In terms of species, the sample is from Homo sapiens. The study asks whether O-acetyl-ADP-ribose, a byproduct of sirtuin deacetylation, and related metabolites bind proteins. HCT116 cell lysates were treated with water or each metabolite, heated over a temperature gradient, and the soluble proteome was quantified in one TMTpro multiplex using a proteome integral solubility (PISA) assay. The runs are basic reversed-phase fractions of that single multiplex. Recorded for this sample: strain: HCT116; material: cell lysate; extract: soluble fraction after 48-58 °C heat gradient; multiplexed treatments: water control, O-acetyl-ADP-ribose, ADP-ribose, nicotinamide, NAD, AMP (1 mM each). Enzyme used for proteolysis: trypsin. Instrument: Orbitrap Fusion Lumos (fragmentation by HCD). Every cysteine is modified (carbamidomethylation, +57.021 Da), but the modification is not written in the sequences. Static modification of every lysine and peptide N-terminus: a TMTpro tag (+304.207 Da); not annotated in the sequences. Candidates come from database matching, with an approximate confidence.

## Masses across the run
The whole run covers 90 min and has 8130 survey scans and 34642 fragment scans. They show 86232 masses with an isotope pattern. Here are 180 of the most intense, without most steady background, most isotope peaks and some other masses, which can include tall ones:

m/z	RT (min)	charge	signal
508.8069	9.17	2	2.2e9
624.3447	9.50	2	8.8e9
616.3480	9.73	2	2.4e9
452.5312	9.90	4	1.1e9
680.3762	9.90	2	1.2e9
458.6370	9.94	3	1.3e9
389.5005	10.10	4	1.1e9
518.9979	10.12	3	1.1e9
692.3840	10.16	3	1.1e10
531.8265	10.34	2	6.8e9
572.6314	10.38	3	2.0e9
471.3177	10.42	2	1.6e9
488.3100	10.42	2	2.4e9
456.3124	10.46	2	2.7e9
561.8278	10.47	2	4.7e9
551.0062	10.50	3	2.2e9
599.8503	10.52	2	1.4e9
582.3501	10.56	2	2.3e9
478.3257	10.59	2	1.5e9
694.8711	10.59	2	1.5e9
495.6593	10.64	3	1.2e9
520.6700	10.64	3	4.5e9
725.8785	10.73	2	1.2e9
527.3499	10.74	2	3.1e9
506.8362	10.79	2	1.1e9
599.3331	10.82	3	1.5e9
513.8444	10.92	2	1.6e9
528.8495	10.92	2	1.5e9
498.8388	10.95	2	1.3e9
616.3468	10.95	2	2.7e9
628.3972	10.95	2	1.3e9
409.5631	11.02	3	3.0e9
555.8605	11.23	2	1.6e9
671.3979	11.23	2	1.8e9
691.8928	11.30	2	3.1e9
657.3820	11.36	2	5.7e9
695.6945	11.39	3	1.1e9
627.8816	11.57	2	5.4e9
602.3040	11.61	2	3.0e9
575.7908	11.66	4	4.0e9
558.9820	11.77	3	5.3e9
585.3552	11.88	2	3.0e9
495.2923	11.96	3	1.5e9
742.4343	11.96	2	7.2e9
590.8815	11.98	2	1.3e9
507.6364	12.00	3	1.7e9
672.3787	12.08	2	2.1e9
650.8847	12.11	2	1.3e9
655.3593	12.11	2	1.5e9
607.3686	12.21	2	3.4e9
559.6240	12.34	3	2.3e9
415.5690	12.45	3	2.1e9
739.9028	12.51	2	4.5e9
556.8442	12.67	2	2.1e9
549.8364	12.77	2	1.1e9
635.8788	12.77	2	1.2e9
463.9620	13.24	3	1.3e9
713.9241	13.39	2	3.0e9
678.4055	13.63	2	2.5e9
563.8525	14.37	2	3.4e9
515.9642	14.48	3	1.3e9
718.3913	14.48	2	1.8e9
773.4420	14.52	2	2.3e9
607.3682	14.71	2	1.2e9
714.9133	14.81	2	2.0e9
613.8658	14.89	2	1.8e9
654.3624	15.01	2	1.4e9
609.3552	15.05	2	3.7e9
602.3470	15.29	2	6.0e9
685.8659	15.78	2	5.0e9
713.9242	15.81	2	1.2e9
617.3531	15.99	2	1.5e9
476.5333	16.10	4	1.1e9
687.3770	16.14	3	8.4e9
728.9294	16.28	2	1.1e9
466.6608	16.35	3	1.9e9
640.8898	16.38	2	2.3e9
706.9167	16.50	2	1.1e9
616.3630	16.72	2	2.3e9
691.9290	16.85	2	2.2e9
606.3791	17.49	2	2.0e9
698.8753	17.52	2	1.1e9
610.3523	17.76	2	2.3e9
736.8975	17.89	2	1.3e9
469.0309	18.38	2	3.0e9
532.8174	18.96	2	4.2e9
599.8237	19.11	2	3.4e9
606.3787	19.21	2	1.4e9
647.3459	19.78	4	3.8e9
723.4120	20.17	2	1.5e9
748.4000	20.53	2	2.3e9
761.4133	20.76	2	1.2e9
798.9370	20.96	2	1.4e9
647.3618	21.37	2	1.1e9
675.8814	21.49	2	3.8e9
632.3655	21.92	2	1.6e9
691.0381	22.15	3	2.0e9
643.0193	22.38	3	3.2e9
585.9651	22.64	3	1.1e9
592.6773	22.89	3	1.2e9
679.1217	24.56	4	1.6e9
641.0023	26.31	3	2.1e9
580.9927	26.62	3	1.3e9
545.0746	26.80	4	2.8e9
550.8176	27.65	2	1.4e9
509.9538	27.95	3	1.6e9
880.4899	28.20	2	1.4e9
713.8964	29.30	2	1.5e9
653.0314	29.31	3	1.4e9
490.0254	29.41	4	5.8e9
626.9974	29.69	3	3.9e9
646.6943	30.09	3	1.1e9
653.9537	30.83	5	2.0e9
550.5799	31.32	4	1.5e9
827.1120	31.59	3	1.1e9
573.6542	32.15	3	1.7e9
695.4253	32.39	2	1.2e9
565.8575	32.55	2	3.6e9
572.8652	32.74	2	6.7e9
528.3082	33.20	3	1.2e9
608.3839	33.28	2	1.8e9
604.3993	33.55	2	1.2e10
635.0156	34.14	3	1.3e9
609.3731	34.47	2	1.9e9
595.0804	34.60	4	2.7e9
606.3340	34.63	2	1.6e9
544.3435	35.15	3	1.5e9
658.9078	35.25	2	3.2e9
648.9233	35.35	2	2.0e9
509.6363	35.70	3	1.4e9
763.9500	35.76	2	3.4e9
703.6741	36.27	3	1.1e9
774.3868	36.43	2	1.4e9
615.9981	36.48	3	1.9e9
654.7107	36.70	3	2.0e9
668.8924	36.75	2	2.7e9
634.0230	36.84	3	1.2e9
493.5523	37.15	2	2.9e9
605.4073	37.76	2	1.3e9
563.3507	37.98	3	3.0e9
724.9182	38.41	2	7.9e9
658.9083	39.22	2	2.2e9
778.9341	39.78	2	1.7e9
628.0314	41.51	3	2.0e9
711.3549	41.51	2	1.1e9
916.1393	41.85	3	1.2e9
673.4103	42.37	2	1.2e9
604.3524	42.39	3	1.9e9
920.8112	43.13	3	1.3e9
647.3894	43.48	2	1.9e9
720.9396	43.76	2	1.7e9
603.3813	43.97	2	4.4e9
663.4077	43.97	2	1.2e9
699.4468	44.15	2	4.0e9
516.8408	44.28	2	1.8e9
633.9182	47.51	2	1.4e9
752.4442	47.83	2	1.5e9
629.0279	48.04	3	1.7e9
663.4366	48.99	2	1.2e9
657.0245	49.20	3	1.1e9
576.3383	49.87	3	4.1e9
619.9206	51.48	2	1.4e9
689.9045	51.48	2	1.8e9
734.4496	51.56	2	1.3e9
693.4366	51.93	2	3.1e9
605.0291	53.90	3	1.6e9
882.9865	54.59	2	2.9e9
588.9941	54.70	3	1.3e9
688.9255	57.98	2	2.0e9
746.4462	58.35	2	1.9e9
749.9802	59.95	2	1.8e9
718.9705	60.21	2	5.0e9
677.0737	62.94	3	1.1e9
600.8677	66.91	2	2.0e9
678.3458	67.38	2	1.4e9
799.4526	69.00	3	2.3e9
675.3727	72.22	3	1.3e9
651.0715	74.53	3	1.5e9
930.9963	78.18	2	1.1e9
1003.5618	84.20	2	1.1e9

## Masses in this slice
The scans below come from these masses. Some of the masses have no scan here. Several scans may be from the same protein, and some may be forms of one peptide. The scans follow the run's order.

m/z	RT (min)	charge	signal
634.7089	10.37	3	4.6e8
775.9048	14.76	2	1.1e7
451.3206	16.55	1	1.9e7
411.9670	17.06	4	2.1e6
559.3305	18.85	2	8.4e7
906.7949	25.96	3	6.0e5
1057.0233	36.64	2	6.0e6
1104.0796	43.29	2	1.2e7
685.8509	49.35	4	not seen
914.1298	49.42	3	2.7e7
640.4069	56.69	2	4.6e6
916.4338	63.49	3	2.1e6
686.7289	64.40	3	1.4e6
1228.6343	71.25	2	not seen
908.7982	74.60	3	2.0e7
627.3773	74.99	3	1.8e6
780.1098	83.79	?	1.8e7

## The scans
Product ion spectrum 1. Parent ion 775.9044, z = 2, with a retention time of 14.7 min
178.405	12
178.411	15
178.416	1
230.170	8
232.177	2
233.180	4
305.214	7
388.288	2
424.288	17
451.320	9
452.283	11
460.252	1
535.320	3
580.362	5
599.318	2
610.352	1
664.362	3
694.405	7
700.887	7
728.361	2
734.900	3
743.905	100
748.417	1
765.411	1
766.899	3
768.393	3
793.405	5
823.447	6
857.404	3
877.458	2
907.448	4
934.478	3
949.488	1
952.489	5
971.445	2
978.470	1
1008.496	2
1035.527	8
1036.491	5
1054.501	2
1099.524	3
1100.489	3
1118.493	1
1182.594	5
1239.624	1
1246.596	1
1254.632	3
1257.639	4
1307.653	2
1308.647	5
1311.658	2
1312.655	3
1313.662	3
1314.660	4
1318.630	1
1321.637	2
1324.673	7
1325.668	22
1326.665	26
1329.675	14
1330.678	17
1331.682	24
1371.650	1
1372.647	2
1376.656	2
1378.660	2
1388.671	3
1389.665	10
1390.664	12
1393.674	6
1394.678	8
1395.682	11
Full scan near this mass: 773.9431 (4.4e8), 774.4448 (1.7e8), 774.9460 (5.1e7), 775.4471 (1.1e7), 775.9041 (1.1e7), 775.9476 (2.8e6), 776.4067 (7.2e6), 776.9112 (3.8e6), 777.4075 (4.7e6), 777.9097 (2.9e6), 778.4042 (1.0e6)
Assigned peaks:
451.320  y1
580.362  y2
694.405  y3
823.447  y4
952.489  y5
1099.524  y6
452.283  b1
599.318  b2
728.361  b3
857.404  b4
971.445  b5
1100.489  b6
934.478  y5-H2O
1035.527  y6-CH4SO
535.320  b2-CH4SO
664.362  b3-CH4SO
793.405  b4-CH4SO
907.448  b5-CH4SO
1036.491  b6-CH4SO
424.288  a1
743.905  p-CH4SO++
766.899  p-H2O++
305.214  intact tag
Sequence: FM[Oxidation]EENEK, very strong

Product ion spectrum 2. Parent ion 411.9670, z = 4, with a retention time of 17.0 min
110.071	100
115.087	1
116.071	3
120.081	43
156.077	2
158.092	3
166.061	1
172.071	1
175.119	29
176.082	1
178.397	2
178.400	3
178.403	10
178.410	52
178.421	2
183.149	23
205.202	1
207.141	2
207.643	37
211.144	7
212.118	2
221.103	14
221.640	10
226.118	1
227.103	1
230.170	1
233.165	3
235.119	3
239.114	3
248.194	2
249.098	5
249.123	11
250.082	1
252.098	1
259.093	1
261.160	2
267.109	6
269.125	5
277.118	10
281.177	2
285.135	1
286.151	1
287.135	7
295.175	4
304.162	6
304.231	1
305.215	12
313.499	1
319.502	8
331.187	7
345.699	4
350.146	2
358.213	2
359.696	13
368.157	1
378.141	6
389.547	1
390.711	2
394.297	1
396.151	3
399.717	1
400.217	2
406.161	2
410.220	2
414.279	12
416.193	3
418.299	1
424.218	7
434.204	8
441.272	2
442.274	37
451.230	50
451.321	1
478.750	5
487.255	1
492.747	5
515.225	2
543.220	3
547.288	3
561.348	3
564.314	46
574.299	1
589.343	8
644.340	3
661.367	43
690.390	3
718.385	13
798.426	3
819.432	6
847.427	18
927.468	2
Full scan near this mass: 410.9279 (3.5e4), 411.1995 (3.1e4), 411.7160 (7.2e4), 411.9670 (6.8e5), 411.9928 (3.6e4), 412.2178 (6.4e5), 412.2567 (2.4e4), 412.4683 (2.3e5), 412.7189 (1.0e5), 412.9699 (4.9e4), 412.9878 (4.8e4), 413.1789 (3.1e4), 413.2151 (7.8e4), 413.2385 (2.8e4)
Assigned peaks:
175.119  y1
304.162  y2
451.230  y3
226.118  y3++
564.314  y4
661.367  y5
331.187  y5++
798.426  y6
399.717  y6++
927.468  y7
442.274  b1
221.640  b1++
589.343  b2
295.175  b2++
718.385  b3
359.696  b3++
847.427  b4
424.218  b4++
492.747  b5++
158.092  y1-NH3
286.151  y2-H2O
287.135  y2-NH3
434.204  y3-NH3
547.288  y4-NH3
644.340  y5-NH3
390.711  y6-H2O++
414.279  a1
561.348  a2
690.390  a3
819.432  a4
183.149  int PL-CO
211.144  int PL
233.165  int LF-CO
235.119  int HP
239.114  int EH-CO
249.098  int EH-H2O
249.123  int FE-CO
259.093  int EE
261.160  int LF
267.109  int EH
277.118  int FE
358.213  int PLF
378.141  int EEH-H2O
396.151  int EEH
406.161  int FEE
487.255  int PLFE
543.220  int FEEH
110.071  Imm-H
120.081  Imm-F
305.215  intact tag
Sequence: HFEEHPLFER, very strong

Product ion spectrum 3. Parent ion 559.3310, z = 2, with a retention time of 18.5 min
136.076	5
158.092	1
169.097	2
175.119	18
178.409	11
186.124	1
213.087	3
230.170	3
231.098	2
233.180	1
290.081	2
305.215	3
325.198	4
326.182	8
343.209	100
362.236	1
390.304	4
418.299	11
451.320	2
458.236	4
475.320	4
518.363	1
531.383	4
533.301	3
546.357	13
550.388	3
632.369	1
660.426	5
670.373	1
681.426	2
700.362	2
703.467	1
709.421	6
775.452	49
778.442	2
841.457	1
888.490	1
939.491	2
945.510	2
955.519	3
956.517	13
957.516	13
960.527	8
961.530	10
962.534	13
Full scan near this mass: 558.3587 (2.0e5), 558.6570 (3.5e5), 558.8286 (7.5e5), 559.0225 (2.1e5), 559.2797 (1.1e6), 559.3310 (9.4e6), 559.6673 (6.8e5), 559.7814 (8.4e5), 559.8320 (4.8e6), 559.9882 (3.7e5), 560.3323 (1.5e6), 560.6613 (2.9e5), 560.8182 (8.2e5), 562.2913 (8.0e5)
Assigned peaks:
175.119  y1
343.209  y3
458.236  y4
700.362  y6
418.299  b1
531.383  b2
660.426  b3
775.452  b4
158.092  y1-NH3
325.198  y3-H2O
326.182  y3-NH3
390.304  a1
169.097  int PA
213.087  int DP
305.215  intact tag
Sequence: IIEDPAR, very strong

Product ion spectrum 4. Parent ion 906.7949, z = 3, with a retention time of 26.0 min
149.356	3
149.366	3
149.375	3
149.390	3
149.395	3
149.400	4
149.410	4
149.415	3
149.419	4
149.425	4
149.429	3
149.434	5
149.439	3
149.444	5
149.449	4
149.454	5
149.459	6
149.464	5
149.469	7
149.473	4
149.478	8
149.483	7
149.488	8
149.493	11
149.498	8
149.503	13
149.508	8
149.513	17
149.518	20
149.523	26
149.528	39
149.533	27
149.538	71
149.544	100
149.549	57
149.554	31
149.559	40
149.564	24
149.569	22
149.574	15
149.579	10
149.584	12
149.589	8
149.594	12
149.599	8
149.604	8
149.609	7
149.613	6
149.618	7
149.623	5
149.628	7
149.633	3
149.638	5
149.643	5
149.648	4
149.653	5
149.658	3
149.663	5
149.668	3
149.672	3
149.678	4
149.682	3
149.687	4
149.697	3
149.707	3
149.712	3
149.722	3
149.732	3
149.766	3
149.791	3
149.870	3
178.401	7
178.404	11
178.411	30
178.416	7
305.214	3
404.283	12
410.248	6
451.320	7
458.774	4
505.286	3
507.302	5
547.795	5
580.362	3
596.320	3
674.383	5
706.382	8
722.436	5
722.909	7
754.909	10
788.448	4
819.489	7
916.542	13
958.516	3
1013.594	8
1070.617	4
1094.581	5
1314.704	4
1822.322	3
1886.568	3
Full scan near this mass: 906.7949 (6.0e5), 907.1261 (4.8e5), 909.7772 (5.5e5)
Assigned peaks: -
Sequence: no confident match

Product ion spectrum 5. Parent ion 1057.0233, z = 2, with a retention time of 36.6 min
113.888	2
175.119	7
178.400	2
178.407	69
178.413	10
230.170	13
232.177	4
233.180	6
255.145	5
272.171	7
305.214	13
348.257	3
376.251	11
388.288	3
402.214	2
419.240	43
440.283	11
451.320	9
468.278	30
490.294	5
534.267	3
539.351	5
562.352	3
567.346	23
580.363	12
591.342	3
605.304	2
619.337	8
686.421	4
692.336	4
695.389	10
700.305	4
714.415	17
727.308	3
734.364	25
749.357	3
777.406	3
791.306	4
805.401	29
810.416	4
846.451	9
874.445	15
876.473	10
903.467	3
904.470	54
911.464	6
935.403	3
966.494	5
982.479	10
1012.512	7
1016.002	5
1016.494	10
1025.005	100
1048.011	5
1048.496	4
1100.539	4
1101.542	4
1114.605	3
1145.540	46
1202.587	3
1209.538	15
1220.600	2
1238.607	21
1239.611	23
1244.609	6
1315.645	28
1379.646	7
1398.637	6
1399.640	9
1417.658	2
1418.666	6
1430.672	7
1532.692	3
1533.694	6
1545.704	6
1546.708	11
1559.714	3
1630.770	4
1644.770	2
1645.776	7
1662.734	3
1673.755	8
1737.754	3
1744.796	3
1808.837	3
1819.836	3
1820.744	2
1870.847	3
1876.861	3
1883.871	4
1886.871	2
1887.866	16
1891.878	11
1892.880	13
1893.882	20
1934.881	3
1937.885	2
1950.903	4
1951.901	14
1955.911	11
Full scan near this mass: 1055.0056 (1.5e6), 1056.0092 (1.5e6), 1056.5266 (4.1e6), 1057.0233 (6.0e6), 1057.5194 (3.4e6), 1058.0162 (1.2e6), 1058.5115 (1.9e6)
Assigned peaks:
451.320  y1
580.363  y2
695.389  y3
810.416  y4
911.464  y5
1012.512  y6
1238.607  y8
1398.637  y9
1545.704  y10
1644.770  y11
468.278  b1
567.346  b2
714.415  b3
874.445  b4
1100.539  b6
1417.658  b9
1532.692  b10
562.352  y2-H2O
1220.600  y8-H2O
1399.640  b9-H2O
440.283  a1
539.351  a2
686.421  a3
846.451  a4
1048.011  p-NH3++
305.214  intact tag
1101.542  b6 13C
1239.611  y8 13C
1418.666  b9 13C
1533.694  b10 13C
1546.708  y10 13C
1645.776  y11 13C
Sequence: YVFCPETTDDEK with an M+1 precursor, very strong

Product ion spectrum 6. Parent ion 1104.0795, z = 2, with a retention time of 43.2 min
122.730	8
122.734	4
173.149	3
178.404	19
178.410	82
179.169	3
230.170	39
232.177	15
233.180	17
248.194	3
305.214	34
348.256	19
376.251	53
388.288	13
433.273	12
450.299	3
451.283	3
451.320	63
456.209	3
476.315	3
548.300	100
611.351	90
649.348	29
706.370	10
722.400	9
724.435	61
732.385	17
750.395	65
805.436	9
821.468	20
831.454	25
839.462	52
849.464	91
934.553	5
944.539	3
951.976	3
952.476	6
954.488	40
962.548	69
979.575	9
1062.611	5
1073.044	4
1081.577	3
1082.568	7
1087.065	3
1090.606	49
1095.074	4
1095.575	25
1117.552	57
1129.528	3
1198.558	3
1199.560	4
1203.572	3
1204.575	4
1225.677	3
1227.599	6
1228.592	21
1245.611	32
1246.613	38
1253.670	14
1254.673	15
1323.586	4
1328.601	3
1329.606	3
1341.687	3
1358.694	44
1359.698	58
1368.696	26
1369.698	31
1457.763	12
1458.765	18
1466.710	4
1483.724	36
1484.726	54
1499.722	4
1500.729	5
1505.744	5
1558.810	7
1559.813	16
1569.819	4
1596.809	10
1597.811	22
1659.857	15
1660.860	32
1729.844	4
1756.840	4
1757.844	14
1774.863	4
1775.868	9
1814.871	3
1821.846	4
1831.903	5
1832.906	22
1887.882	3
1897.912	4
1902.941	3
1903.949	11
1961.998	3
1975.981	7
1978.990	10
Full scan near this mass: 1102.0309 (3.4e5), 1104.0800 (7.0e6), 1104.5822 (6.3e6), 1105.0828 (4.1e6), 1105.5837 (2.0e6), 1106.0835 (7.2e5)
Assigned peaks:
451.320  y1
611.351  y2
724.435  y3
839.462  y4
954.488  y5
1117.552  y6
1245.611  y7
1358.694  y8
1457.763  y9
1558.810  y10
1659.857  y11
1831.903  y13
376.251  b1
433.273  b2
548.300  b3
649.348  b4
750.395  b5
849.464  b6
962.548  b7
1090.606  b8
1253.670  b9
1368.696  b10
1483.724  b11
1596.809  b12
1756.840  b13
1227.599  y7-H2O
1228.592  y7-NH3
1757.844  y12-NH3
1814.871  y13-NH3
732.385  b5-H2O
831.454  b6-H2O
944.539  b7-H2O
1466.710  b11-NH3
348.256  a1
722.400  a5
821.468  a6
934.553  a7
1062.611  a8
1225.677  a9
1095.074  p-H2O++
1095.575  p-NH3++
305.214  intact tag
1246.613  y7 13C
1254.673  b9 13C
1359.698  y8 13C
1369.698  b10 13C
1458.765  y9 13C
1484.726  b11 13C
Sequence: AGDTTVLQYDDICK, very strong

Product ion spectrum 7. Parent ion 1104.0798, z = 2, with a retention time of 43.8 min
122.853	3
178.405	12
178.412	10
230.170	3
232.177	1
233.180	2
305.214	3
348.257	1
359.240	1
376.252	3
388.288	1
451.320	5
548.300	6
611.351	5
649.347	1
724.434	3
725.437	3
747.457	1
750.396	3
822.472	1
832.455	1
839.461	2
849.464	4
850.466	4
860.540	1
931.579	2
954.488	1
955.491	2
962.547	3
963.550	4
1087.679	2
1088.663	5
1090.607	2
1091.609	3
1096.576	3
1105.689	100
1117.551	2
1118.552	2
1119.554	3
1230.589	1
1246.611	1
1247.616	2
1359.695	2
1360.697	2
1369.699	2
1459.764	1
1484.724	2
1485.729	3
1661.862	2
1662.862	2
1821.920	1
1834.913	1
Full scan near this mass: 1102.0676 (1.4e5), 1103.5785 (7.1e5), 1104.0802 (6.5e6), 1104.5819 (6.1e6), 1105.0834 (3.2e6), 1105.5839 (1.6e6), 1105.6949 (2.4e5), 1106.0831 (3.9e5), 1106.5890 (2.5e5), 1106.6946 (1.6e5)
Same precursor as scan 6. Shared peaks include that scan's b7, b8, y1, y2, y3, y4, y5 and y6.
Assigned peaks:
451.320  y1
611.351  y2
724.434  y3
839.461  y4
954.488  y5
1117.551  y6
376.252  b1
548.300  b3
649.347  b4
750.396  b5
849.464  b6
962.547  b7
1090.607  b8
348.257  a1
305.214  intact tag
1118.552  y6 13C
1119.554  y6 13C2
Sequence: AGDTTVLQYDDICK, very strong

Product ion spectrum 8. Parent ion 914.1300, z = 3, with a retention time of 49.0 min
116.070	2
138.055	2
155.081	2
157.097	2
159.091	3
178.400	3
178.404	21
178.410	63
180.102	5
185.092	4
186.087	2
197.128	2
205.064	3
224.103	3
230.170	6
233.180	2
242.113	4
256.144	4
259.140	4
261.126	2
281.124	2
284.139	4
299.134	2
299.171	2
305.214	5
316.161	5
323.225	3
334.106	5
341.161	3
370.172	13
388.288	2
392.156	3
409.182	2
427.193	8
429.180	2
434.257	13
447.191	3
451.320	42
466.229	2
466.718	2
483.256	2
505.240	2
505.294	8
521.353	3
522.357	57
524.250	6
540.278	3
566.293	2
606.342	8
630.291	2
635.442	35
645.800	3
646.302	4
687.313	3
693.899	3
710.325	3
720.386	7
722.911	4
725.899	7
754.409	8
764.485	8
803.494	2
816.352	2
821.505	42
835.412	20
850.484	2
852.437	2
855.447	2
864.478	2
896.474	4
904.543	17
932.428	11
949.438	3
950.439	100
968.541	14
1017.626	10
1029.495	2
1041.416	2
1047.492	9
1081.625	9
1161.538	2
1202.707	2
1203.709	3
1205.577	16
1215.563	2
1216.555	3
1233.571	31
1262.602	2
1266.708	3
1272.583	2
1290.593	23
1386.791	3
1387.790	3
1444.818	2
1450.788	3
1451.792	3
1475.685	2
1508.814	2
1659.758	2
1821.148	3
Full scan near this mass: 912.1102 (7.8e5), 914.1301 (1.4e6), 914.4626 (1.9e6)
Assigned peaks:
451.320  y1
522.357  y2
635.442  y3
764.485  y4
821.505  y5
968.541  y6
1081.625  y7
1266.708  y9
1450.788  y11
725.899  y11++
754.409  y12++
434.257  b1
505.294  b2
606.342  b3
720.386  b4
835.412  b5
950.439  b6
1047.492  b7
1233.571  b8
1290.593  b9
1659.758  b13
803.494  y5-H2O
904.543  y6-CH4SO
1017.626  y7-CH4SO
1202.707  y9-CH4SO
1386.791  y11-CH4SO
693.899  y11-CH4SO++
932.428  b6-H2O
1215.563  b8-H2O
1216.555  b8-NH3
1272.583  b9-H2O
1205.577  a8
1262.602  a9
155.081  int GP
157.097  int PS-CO
185.092  int PS
186.087  int GQ
205.064  int M[Oxidation]G
224.103  int GPS-H2O
242.113  int GPS
256.144  int PW-CO
261.126  int LM[Oxidation]
284.139  int PW
299.134  int GPSG
299.171  int GQL
334.106  int M[Oxidation]GE
341.161  int PWG
370.172  int PSGQ
447.191  int LM[Oxidation]GE
483.256  int PSGQL
630.291  int PSGQLM[Oxidation]
159.091  Imm-W
305.214  intact tag
1203.709  y9-CH4SO 13C
1387.790  y11-CH4SO 13C
1451.792  y11 13C
Sequence: EATNDDPWGPSGQLM[Oxidation]GEIAK, very strong

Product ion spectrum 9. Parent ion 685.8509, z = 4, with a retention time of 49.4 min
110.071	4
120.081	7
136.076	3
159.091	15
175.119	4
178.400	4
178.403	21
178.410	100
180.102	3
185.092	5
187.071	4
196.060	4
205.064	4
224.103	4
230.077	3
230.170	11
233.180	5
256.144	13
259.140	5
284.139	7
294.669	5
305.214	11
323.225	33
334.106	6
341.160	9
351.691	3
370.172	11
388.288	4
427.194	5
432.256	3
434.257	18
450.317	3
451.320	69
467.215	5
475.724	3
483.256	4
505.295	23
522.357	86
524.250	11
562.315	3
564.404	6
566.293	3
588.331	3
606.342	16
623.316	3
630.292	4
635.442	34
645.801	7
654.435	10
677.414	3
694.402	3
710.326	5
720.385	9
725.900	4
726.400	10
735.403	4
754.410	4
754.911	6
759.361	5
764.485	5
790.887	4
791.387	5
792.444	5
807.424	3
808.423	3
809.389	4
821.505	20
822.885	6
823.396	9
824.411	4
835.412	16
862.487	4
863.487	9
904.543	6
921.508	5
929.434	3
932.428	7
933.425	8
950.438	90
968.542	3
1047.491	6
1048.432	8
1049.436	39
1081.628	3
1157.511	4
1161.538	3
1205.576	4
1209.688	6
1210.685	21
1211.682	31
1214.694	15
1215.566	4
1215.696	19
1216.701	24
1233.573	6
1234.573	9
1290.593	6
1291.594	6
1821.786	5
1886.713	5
Same neutral mass as scan 8, at another charge and at about the same time. Shared peaks include scan 8's y2, y3, y4, y5, y6, y7, y11++ and y12++.
Assigned peaks:
451.320  y1
522.357  y2
635.442  y3
764.485  y4
821.505  y5
968.542  y6
1081.628  y7
1209.688  y8
725.900  y11++
754.410  y12++
434.257  b1
505.295  b2
606.342  b3
720.385  b4
835.412  b5
950.438  b6
1047.491  b7
1233.573  b8
1290.593  b9
904.543  y6-CH4SO
588.331  b3-H2O
932.428  b6-H2O
1215.566  b8-H2O
1205.576  a8
185.092  int PS
187.071  int GE
205.064  int M[Oxidation]G
230.077  int ND
256.144  int PW-CO
284.139  int PW
334.106  int M[Oxidation]GE
341.160  int PWG
370.172  int PSGQ
483.256  int PSGQL
630.292  int PSGQLM[Oxidation]
159.091  Imm-W
305.214  intact tag
754.911  y12++ 13C
933.425  b6-H2O 13C
1234.573  b8 13C
1291.594  b9 13C
Sequence: EATNDDPWGPSGQLM[Oxidation]GEIAK, very strong

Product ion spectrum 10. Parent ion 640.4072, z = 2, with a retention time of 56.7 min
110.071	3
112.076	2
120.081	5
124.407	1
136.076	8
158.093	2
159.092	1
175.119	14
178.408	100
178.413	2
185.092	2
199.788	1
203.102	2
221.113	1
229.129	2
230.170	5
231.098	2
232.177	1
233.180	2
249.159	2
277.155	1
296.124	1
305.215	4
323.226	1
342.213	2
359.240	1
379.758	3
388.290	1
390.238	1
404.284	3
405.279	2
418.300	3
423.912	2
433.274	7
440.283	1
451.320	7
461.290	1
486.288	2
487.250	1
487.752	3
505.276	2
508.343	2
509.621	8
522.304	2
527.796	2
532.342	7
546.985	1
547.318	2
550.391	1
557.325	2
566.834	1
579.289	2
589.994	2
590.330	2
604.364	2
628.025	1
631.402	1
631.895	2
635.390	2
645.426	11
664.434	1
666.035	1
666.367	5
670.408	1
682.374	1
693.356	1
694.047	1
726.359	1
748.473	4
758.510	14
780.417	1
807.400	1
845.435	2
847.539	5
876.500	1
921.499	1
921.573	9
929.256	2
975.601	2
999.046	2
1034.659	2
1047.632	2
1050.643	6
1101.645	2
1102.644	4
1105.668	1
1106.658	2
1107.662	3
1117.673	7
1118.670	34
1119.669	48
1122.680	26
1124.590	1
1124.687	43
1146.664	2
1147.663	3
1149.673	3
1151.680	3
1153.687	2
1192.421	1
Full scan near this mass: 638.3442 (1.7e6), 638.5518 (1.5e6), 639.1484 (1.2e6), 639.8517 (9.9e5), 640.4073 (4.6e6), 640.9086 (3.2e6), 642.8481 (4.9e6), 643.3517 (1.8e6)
Assigned peaks:
175.119  y1
359.240  y3
522.304  y4
635.390  y5
748.473  y6
847.539  y7
433.274  b1
532.342  b2
645.426  b3
758.510  b4
921.573  b5
1034.659  b6
158.093  y1-NH3
229.129  y2-NH3
342.213  y3-NH3
505.276  y4-NH3
405.279  a1
631.402  p-H2O++
631.895  p-NH3++
136.076  Imm-Y
305.215  intact tag
Sequence: QVLIYLAR, very strong

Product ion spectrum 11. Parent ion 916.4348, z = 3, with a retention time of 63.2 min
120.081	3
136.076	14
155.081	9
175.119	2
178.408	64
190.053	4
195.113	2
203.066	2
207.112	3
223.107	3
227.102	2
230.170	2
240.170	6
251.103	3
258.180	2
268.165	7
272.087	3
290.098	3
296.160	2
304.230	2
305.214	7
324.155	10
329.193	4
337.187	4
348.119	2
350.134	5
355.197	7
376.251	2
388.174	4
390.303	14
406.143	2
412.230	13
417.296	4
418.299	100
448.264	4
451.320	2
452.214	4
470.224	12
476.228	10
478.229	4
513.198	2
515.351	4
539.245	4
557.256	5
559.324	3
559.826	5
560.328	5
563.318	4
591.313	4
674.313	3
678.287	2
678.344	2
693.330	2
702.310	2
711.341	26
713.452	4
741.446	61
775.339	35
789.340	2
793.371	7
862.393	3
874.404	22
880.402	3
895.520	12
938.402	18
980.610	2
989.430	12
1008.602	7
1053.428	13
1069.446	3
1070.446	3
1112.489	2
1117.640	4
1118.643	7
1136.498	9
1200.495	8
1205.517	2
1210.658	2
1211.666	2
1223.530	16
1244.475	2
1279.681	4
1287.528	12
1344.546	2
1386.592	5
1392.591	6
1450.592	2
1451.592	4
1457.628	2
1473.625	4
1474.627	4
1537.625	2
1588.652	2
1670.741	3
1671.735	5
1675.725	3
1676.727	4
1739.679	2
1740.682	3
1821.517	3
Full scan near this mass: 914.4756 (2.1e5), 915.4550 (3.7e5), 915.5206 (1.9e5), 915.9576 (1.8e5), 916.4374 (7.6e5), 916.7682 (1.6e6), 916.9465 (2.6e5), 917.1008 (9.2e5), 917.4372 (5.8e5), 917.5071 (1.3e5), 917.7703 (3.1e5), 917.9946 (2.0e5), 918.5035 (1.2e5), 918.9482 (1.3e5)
Assigned peaks:
175.119  y1
329.193  y3
476.228  y4
678.287  y6
775.339  y7
388.174  y7++
938.402  y8
1053.428  y9
1200.495  y10
1287.528  y11
1450.592  y12
1537.625  y13
1739.679  y15
418.299  b1
515.351  b2
741.446  b4
895.520  b6
1008.602  b7
1210.658  b9
412.230  y4-CH4SO
711.341  y7-CH4SO
874.404  y8-CH4SO
989.430  y9-CH4SO
1136.498  y10-CH4SO
1223.530  y11-CH4SO
1386.592  y12-CH4SO
1473.625  y13-CH4SO
1588.652  y14-CH4SO
1279.681  b10-H2O
390.303  a1
713.452  a4
980.610  a7
155.081  int PG
195.113  int PP
203.066  int SD
223.107  int SY-CO
227.102  int PE
251.103  int SY
268.165  int PGL
272.087  int SDS-H2O
290.098  int SDS
324.155  int PPE
350.134  int SFD
355.197  int PGLS
470.224  int PGLSD
478.229  int PPEPG
513.198  int YSFD
557.256  int PGLSDS
591.313  int PPEPGL
120.081  Imm-F
136.076  Imm-Y
305.214  intact tag
1211.666  b9 13C
1474.627  y13-CH4SO 13C
1740.682  y15 13C
Sequence: LPPEPGLSDSYSFDYPSDM[Oxidation]GPR, very strong

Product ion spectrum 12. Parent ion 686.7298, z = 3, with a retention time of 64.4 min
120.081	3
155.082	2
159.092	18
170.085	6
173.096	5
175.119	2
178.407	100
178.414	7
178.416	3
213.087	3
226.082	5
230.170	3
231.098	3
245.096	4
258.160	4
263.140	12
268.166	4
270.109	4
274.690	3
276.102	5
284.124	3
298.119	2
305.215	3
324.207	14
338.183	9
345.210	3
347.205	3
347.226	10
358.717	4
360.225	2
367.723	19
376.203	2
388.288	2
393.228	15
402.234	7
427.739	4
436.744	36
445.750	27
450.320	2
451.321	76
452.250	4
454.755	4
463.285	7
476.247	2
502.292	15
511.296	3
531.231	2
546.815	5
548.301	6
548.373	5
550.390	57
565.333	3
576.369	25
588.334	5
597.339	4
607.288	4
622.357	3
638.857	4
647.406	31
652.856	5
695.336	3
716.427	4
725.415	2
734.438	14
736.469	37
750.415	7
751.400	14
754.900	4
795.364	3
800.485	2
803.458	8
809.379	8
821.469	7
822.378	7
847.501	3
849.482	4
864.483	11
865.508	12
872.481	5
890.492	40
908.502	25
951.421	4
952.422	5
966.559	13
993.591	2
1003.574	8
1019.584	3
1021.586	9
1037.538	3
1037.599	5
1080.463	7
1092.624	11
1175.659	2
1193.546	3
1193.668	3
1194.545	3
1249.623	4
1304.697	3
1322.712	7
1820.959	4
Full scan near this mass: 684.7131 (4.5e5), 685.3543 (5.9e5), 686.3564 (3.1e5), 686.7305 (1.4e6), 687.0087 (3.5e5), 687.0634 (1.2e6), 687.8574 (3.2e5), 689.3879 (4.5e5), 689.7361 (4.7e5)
Assigned peaks:
451.321  y1
550.390  y2
736.469  y3
865.508  y4
966.559  y5
1037.599  y6
463.285  b2
576.369  b3
647.406  b4
734.438  b5
821.469  b6
908.502  b7
1021.586  b8
1092.624  b9
1193.668  b10
1322.712  b11
360.225  y3-NH3++
847.501  y4-H2O
1019.584  y6-H2O
716.427  b5-H2O
803.458  b6-H2O
890.492  b7-H2O
1003.574  b8-H2O
1175.659  b10-H2O
1304.697  b11-H2O
548.373  a3
993.591  a8
213.087  int TE-H2O
231.098  int TE
159.092  Imm-W
305.215  intact tag
Sequence: SAIASSSLATEWVK, very strong

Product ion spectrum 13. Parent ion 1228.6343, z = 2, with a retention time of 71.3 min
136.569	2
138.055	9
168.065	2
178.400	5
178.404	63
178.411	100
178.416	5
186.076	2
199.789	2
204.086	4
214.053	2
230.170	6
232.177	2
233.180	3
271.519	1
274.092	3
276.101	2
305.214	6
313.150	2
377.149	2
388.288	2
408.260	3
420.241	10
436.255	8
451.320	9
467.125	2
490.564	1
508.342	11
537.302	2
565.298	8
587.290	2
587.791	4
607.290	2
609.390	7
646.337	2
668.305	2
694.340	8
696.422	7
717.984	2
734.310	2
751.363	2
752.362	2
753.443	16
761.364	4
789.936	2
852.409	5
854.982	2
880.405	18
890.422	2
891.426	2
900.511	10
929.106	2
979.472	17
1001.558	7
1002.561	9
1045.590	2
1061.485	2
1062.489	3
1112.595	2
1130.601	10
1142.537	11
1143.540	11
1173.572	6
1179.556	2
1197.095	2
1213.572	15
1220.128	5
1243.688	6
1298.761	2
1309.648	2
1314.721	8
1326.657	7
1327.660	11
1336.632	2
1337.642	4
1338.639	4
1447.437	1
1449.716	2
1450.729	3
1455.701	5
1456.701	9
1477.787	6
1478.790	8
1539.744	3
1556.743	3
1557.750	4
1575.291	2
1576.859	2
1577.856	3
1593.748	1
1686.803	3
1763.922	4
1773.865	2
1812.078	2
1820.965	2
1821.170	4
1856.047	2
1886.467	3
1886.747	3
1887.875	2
Assigned peaks:
451.320  y1
508.342  y2
609.390  y3
696.422  y4
753.443  y5
900.511  y6
1001.558  y7
1130.601  y8
1243.688  y9
1314.721  y10
1477.787  y11
1576.859  y12
436.255  b1
565.298  b2
694.340  b3
751.363  b4
880.405  b5
979.472  b6
1142.537  b7
1213.572  b8
1326.657  b9
1455.701  b10
1556.743  b11
1112.595  y8-H2O
408.260  a1
537.302  a2
852.409  a5
305.214  intact tag
1002.561  y7 13C
1143.540  b7 13C
1327.660  b9 13C
1456.701  b10 13C
1478.790  y11 13C
1557.750  b11 13C
1577.856  y12 13C
Sequence: MEEGEVYAIETFGSTGK, very strong

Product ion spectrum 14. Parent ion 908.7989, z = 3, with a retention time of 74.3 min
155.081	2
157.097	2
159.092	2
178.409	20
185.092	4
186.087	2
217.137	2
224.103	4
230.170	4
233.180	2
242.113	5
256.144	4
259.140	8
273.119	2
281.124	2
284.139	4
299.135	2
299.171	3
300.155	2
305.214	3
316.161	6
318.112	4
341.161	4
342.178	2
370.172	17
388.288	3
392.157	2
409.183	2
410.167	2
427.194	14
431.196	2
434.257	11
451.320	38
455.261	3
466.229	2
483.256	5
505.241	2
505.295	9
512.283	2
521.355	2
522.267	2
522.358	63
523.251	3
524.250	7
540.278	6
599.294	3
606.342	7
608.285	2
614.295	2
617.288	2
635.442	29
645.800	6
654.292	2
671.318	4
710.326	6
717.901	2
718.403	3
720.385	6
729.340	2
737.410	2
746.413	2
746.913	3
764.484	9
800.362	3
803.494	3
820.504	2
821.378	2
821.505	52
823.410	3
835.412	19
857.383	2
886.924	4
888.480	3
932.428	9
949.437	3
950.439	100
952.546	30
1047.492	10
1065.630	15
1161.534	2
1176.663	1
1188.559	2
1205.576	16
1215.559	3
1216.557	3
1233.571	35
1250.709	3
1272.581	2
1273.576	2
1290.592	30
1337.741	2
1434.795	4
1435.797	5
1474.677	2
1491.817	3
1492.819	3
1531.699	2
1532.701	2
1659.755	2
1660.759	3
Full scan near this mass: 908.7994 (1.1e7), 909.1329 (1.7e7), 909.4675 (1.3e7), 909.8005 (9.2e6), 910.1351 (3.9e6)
Relative to scan 8, the neutral mass is about 15.99 Da lighter. Recurring here: scan 8's b8, b9, b13, y1, y2, y3, y4 and y5. Moved by the same mass, divided by the ion's charge: scan 8's y6 to 952.546, y7 to 1065.630, y9 to 1250.709, y11 to 1434.795, y11++ to 717.901.
Assigned peaks:
451.320  y1
522.358  y2
635.442  y3
764.484  y4
821.505  y5
952.546  y6
1065.630  y7
1250.709  y9
1337.741  y10
1434.795  y11
717.901  y11++
1491.817  y12
746.413  y12++
434.257  b1
505.295  b2
606.342  b3
720.385  b4
835.412  b5
950.439  b6
1047.492  b7
1233.571  b8
1290.592  b9
1474.677  b11
1531.699  b12
1659.755  b13
803.494  y5-H2O
1176.663  y8-NH3
737.410  y12-H2O++
932.428  b6-H2O
1215.559  b8-H2O
1272.581  b9-H2O
1273.576  b9-NH3
1205.576  a8
155.081  int GP
157.097  int PS-CO
185.092  int PS
186.087  int GQ
224.103  int GPS-H2O
242.113  int GPS
256.144  int PW-CO
273.119  int SGQ
284.139  int PW
299.135  int GPSG
299.171  int GQL
300.155  int GEI
318.112  int MGE
341.161  int PWG
370.172  int PSGQ
431.196  int LMGE
483.256  int PSGQL
614.295  int PSGQLM
159.092  Imm-W
305.214  intact tag
718.403  y11++ 13C
746.913  y12++ 13C
1216.557  b8-H2O 13C
1435.797  y11 13C
1492.819  y12 13C
1532.701  b12 13C
1660.759  b13 13C
Sequence: EATNDDPWGPSGQLMGEIAK, very strong

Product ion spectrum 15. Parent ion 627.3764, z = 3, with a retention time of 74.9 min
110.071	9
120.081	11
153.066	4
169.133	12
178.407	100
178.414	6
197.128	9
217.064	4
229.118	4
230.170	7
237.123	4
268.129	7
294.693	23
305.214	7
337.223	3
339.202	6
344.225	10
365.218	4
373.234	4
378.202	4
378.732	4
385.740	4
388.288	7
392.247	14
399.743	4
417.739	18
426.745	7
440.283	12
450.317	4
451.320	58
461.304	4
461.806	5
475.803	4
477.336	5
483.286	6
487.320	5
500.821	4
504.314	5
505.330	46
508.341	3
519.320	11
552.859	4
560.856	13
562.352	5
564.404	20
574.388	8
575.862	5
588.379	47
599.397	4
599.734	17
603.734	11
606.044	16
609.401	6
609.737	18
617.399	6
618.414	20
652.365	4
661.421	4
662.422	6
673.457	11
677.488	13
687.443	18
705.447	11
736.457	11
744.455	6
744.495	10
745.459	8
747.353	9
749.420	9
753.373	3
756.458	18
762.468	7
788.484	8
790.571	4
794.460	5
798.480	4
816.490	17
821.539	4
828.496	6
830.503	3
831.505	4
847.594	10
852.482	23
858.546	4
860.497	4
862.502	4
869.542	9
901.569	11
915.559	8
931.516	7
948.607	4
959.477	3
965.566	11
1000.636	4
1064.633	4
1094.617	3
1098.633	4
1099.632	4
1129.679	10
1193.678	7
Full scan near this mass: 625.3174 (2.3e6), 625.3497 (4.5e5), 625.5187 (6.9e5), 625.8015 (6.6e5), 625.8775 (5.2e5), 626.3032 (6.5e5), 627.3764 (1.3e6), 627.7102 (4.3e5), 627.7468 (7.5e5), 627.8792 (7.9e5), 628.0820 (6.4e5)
Assigned peaks:
451.320  y1
588.379  y2
294.693  y2++
687.443  y3
344.225  y3++
816.490  y4
915.559  y5
392.247  b1
505.330  b2
618.414  b3
705.447  b4
852.482  b5
965.566  b6
1064.633  b7
1193.678  b8
798.480  y4-H2O
399.743  y4-H2O++
487.320  b2-H2O
788.484  b5-CH4SO
901.569  b6-CH4SO
1000.636  b7-CH4SO
1129.679  b8-CH4SO
477.336  a2
606.044  p-CH4SO+++
110.071  Imm-H
305.214  intact tag
Sequence: SLLSM[Oxidation]LVEVHK, very strong

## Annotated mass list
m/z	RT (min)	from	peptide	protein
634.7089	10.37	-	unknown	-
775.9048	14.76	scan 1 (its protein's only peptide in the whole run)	FM[Oxidation]EENEK	BCAP29 (rests on one peptide)
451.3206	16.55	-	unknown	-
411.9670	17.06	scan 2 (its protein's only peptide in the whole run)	HFEEHPLFER	METTL1 (rests on one peptide)
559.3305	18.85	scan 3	IIEDPAR	EML2
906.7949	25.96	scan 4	unknown	-
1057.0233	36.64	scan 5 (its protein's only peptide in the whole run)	YVFCPETTDDEK with an M+1 precursor	RABGEF1 (rests on one peptide)
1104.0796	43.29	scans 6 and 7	AGDTTVLQYDDICK	METAP2
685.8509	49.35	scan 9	EATNDDPWGPSGQLM[Oxidation]GEIAK	CLINT1
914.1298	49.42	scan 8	EATNDDPWGPSGQLM[Oxidation]GEIAK	CLINT1
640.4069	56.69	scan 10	QVLIYLAR	CPD
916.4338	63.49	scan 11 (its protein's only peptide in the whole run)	LPPEPGLSDSYSFDYPSDM[Oxidation]GPR	RAVER1 (rests on one peptide)
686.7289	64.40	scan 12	SAIASSSLATEWVK	ISCU
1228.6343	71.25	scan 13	MEEGEVYAIETFGSTGK	METAP2
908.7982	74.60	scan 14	EATNDDPWGPSGQLMGEIAK	CLINT1
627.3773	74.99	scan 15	SLLSM[Oxidation]LVEVHK	CPD
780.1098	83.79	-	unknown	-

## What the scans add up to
- Scans 6, 7 and 13: 2 peptides of Methionine aminopeptidase 2 (METAP2, P50579). These scans cover residues 236-249 and 355-371 of its 478 residues.
- Scans 10 and 15: 2 peptides of Carboxypeptidase D (CPD, O75976). These scans cover residues 147-154 and 1203-1213 of its 1380 residues.